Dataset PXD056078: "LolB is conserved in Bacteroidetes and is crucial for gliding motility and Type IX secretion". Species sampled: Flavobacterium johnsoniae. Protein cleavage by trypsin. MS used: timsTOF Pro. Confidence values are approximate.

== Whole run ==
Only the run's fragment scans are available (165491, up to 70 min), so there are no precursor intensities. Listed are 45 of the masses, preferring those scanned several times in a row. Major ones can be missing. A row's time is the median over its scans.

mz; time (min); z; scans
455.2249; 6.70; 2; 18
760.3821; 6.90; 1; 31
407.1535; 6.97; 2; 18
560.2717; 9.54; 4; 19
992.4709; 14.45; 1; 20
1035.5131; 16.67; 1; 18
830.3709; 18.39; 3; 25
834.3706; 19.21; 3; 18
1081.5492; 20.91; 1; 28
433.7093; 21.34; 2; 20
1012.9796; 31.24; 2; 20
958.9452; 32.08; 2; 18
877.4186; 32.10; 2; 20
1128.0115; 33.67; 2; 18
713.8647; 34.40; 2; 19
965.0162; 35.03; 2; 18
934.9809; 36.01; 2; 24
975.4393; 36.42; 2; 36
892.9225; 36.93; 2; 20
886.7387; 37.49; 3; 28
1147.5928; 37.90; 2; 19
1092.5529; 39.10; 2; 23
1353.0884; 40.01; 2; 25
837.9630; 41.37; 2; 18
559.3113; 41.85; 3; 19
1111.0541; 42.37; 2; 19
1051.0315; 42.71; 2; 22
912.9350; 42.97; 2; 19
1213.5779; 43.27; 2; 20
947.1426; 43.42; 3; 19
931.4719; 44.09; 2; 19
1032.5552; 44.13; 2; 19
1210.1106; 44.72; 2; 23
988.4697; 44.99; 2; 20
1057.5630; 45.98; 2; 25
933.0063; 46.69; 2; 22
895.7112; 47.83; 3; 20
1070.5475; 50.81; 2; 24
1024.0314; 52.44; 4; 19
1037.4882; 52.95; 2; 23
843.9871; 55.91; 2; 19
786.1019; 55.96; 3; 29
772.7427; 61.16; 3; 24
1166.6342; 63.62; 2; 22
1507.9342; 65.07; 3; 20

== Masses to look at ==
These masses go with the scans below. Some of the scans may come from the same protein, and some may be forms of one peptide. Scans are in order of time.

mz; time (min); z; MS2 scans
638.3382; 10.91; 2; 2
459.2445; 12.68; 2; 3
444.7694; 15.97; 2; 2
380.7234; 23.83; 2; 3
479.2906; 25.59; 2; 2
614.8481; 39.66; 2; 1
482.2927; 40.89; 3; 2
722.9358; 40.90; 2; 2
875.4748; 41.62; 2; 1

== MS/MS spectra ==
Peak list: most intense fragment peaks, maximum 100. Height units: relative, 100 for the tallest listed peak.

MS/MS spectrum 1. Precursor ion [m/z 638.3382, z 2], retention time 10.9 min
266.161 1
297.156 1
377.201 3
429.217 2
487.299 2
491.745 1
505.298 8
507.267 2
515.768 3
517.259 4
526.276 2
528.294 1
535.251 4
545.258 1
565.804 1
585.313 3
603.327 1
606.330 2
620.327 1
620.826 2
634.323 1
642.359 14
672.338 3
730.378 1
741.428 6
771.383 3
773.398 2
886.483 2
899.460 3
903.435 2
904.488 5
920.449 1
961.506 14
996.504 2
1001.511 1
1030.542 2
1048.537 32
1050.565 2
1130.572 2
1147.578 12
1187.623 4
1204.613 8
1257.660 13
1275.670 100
First choice: AGVSGYVHKTEK
Confidence: 99%
Could also be: none
Annotated peaks: internal-HK = 266.16, b_4-H2O = 297.16, y_3 = 377.20, y_4 = 505.30, y_9-H2O^2+ = 515.77, internal-YVHK = 528.29, b_6 = 535.25, y_10-NH3^2+ = 565.80, b_7 = 634.32, y_5 = 642.36, y_6 = 741.43, b_8 = 771.38, y_7-H2O = 886.48, b_9 = 899.46, y_7 = 904.49, y_8 = 961.51, y_9-H2O = 1030.54, y_9 = 1048.54, y_10-NH3 = 1130.57, y_11-NH3 = 1187.62, y_11 = 1204.61, p = 1275.67

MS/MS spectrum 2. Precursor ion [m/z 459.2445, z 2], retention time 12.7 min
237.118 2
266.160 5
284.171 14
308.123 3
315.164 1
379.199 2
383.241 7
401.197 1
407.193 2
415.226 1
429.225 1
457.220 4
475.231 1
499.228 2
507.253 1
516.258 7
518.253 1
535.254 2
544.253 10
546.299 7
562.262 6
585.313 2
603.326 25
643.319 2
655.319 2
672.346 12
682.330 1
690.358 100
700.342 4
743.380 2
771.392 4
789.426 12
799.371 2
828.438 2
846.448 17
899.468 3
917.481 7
Relative to scan 1, this peptide measures about 358.19 Da lighter. Shared peaks include that scan's b_6 and b_8. Moved by the same mass: scan 1's y_5 to 284.17 (y_2 here), y_6 to 383.24 (y_3 here), y_7 to 546.30 (y_4 here), y_8 to 603.33 (y_5 here), y_9 to 690.36 (y_6 here).
First choice: AGVSGYVHK
Confidence: 99%
Could also be: none
Annotated peaks: y_2-H2O = 266.16, y_2 = 284.17, internal-SGY = 308.12, b_4 = 315.16, y_3 = 383.24, internal-VSGY = 407.19, internal-GYVH = 457.22, a_6 = 507.25, b_6 = 535.25, y_4 = 546.30, y_5 = 603.33, y_6-H2O = 672.35, y_6 = 690.36, a_8 = 743.38, b_8 = 771.39, y_7 = 789.43, y_8-H2O = 828.44, y_8 = 846.45, p = 917.48

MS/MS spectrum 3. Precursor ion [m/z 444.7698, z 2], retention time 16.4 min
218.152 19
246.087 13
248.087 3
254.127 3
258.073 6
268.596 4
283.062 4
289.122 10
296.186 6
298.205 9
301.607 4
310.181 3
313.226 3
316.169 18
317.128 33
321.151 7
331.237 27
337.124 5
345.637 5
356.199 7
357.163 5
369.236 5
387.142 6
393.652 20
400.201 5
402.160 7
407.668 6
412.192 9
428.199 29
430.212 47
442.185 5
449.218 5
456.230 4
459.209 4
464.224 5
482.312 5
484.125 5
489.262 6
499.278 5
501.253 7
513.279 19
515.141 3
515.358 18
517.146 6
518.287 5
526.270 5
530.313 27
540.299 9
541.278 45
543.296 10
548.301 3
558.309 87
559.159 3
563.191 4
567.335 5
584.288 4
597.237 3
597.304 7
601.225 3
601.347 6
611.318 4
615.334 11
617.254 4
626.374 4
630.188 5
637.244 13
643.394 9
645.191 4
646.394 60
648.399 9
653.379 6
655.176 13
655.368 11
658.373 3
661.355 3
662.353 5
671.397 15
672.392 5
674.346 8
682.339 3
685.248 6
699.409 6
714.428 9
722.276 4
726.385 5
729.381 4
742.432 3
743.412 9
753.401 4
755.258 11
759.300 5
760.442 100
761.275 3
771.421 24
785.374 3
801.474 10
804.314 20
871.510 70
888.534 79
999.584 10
First choice: KNMALIAK
Confidence: 98%
Could also be: none
Annotated peaks: y_2 = 218.15, y_3-H2O = 313.23, internal-MAL = 316.17, internal-NMA = 317.13, y_3 = 331.24, b_3-NH3 = 357.16, b_4-NH3 = 428.20, internal-NMAL = 430.21, y_5 = 515.36, a_5 = 530.31, b_5-H2O = 540.30, b_5-NH3 = 541.28, b_5 = 558.31, y_6 = 646.39, b_6-H2O = 653.38, b_6 = 671.40, b_7 = 742.43, y_7-NH3 = 743.41, y_7 = 760.44, p = 888.53

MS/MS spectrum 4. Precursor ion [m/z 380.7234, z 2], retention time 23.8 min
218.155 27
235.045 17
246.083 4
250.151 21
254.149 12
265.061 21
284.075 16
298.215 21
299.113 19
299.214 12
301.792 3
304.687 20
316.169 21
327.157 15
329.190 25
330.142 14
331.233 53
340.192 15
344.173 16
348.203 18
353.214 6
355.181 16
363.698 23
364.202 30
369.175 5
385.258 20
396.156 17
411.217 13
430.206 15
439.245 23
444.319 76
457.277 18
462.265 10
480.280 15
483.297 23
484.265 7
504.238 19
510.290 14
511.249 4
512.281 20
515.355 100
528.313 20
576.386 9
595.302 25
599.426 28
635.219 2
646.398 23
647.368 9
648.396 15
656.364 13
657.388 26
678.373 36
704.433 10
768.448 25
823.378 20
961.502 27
Compared with scan 3, this peptide measures about 128.09 Da lighter. Shared peaks include that scan's y_3, y_5 and y_6. Shifted by that mass: scan 3's b_5 to 430.21 (b_4 here).
First choice: NMALIAK
Confidence: 95%
Could also be: none
Annotated peaks: internal-ALI = 298.22, b_3-H2O = 299.11, internal-MAL = 316.17, y_3 = 331.23, b_4 = 430.21, y_4 = 444.32, y_5 = 515.36, y_6 = 646.40

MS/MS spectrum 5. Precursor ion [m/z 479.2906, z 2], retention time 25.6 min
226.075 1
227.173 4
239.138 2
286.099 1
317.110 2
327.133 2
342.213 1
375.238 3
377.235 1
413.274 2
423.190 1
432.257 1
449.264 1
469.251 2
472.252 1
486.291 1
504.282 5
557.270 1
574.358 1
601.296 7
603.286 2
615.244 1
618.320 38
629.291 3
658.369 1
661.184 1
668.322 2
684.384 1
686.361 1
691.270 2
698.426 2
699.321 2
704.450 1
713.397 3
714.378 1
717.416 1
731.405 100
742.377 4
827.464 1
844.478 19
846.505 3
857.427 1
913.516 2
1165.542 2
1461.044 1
First choice: IIINETVR
Confidence: 99%
Could also be: none
Annotated peaks: b_2 = 227.17, y_3 = 375.24, y_4 = 504.28, y_5-NH3 = 601.30, y_5 = 618.32, b_6 = 684.38, y_6-H2O = 713.40, y_6-NH3 = 714.38, y_6 = 731.41, y_7-NH3 = 827.46, y_7 = 844.48

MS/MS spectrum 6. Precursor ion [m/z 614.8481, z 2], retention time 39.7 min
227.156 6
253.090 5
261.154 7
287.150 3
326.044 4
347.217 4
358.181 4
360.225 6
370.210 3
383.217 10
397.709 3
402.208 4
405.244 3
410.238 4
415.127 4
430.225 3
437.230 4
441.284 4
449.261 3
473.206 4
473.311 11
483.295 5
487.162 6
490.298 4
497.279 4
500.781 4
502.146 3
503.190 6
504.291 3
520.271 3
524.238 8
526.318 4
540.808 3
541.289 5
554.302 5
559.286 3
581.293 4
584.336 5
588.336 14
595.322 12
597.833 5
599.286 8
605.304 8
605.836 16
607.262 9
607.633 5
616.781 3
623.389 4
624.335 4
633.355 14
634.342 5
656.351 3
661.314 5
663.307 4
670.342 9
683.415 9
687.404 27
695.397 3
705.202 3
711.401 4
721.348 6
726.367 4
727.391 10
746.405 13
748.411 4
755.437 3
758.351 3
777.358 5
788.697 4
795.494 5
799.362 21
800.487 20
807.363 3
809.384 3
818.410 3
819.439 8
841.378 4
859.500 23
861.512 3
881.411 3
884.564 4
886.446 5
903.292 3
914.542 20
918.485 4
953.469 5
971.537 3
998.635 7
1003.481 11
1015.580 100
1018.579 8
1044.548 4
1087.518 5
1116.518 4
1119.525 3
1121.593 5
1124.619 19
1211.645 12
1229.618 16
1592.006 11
First choice: NVTNLVDLVNK
Confidence: 99%
Could also be: none
Annotated peaks: y_2 = 261.15, y_3 = 360.23, y_8-NH3^2+ = 449.26, y_4 = 473.31, y_5 = 588.34, b_6-NH3 = 624.34, y_6 = 687.40, y_7 = 800.49, y_8 = 914.54, y_9 = 1015.58

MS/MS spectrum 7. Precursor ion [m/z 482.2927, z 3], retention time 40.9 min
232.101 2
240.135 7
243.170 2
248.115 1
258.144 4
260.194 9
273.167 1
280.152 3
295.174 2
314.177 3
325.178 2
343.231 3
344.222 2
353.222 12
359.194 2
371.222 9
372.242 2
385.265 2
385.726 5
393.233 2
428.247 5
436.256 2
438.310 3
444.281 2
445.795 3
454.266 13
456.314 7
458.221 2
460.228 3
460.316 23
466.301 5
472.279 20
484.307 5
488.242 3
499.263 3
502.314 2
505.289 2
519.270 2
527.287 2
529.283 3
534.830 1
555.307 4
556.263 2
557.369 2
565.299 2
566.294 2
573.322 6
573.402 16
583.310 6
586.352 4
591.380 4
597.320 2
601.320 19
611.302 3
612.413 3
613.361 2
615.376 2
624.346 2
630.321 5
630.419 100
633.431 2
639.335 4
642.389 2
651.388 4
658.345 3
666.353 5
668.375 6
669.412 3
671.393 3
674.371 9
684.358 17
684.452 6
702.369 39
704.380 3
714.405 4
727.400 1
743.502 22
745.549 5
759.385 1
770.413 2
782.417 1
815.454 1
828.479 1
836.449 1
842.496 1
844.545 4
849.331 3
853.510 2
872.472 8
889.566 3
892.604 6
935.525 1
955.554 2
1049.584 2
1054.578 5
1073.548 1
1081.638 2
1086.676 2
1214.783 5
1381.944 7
First choice: TEKLETLGLSIIK
Confidence: 99%
Could also be: none
Annotated peaks: internal-EK-H2O = 240.14, y_2-NH3 = 243.17, internal-EK = 258.14, y_2 = 260.19, b_3 = 359.19, a_4 = 444.28, b_4-H2O = 454.27, y_4 = 460.32, b_4 = 472.28, y_10-H2O^2+ = 534.83, a_5 = 573.32, y_5 = 573.40, b_5-H2O = 583.31, b_5 = 601.32, y_6-H2O = 612.41, y_6 = 630.42, a_6 = 674.37, b_6-H2O = 684.36, b_6 = 702.37, y_7 = 743.50, b_7 = 815.45, y_8 = 844.55, b_8 = 872.47, b_10-H2O = 1054.58, y_10 = 1086.68, y_11 = 1214.78

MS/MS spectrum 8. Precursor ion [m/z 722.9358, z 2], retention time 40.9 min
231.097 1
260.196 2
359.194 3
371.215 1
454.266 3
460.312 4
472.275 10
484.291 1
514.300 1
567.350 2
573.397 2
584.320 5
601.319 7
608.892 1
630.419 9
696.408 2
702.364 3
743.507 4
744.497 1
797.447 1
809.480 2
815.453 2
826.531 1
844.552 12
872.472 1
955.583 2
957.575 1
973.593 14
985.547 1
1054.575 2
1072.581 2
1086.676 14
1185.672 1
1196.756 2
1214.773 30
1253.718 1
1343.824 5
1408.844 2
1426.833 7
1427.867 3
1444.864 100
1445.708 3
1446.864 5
The same neutral mass as scan 7, in a different charge state and at about the same time. Shared peaks include scan 7's y_2, y_4, y_5, y_6, y_7, y_8, y_10 and y_11.
First choice: TEKLETLGLSIIK
Confidence: 99%
Could also be: none
Annotated peaks: b_2 = 231.10, y_2 = 260.20, b_3 = 359.19, b_4-H2O = 454.27, y_4 = 460.31, b_4 = 472.28, y_5 = 573.40, b_5 = 601.32, y_6 = 630.42, b_6 = 702.36, y_7 = 743.51, b_7-H2O = 797.45, b_7 = 815.45, y_8-H2O = 826.53, y_8 = 844.55, b_8 = 872.47, y_9-H2O = 955.58, y_9 = 973.59, b_9 = 985.55, b_10-H2O = 1054.58, b_10 = 1072.58, y_10 = 1086.68, b_11 = 1185.67, y_11-H2O = 1196.76, y_11 = 1214.77, y_12 = 1343.82, p = 1444.86

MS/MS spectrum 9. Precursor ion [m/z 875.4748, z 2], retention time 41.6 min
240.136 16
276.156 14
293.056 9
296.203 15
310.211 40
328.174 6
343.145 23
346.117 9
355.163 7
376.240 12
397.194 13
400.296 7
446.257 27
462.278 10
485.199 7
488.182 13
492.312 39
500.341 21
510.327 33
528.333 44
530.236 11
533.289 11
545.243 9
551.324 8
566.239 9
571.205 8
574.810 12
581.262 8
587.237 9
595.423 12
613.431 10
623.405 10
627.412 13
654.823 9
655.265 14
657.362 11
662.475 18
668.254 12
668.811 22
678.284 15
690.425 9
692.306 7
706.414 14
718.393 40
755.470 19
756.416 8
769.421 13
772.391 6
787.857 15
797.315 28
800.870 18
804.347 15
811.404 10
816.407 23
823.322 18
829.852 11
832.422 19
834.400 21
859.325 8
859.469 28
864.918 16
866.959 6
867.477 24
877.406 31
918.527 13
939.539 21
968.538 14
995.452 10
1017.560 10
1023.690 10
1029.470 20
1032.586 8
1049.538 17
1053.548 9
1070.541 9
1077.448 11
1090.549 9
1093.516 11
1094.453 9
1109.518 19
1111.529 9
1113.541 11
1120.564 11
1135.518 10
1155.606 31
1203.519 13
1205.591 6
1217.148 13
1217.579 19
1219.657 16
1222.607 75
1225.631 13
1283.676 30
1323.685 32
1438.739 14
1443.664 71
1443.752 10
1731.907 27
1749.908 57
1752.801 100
First choice: ISIITINYNNASGLEK
Confidence: 99%
Could also be: none
Annotated peaks: y_2 = 276.16, y_4 = 446.26, a_5 = 500.34, b_5-H2O = 510.33, b_5 = 528.33, y_5 = 533.29, b_6-H2O = 623.41, b_7 = 755.47, y_8 = 832.42, p-NH3^2+ = 866.96, b_8 = 918.53, b_9 = 1032.59, y_10 = 1109.52, y_11-NH3 = 1205.59, y_11 = 1222.61

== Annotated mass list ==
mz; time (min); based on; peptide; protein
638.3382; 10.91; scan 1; AGVSGYVHKTEK; DNA-binding response regulator (A0A1J7CK67)
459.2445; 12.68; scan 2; AGVSGYVHK; DNA-binding response regulator (A0A1J7CK67)
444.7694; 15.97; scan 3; KNMALIAK; DNA-binding response regulator (A0A1J7CK67)
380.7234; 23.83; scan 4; NMALIAK; DNA-binding response regulator (A0A1J7CK67)
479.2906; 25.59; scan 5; IIINETVR; DNA-binding response regulator (A0A1J7CK67)
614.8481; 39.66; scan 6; NVTNLVDLVNK; DNA-binding response regulator (A0A1J7CK67)
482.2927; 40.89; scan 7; TEKLETLGLSIIK; DNA-binding response regulator (A0A1J7CK67)
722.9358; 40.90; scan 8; TEKLETLGLSIIK; DNA-binding response regulator (A0A1J7CK67)
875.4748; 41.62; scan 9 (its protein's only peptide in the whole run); ISIITINYNNASGLEK; Candidate beta-D-/alpha-L glycosyltransferase Glycosyltransferase family 2 (A5FN79) (rests on one peptide)

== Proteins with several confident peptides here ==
- Scans 1, 2, 3, 4, 5, 6, 7 and 8: 7 peptides of DNA-binding response regulator (BKM63_09940, A0A1J7CK67). These scans cover residues 96-117, 123-138 and 192-202 of its 209 residues.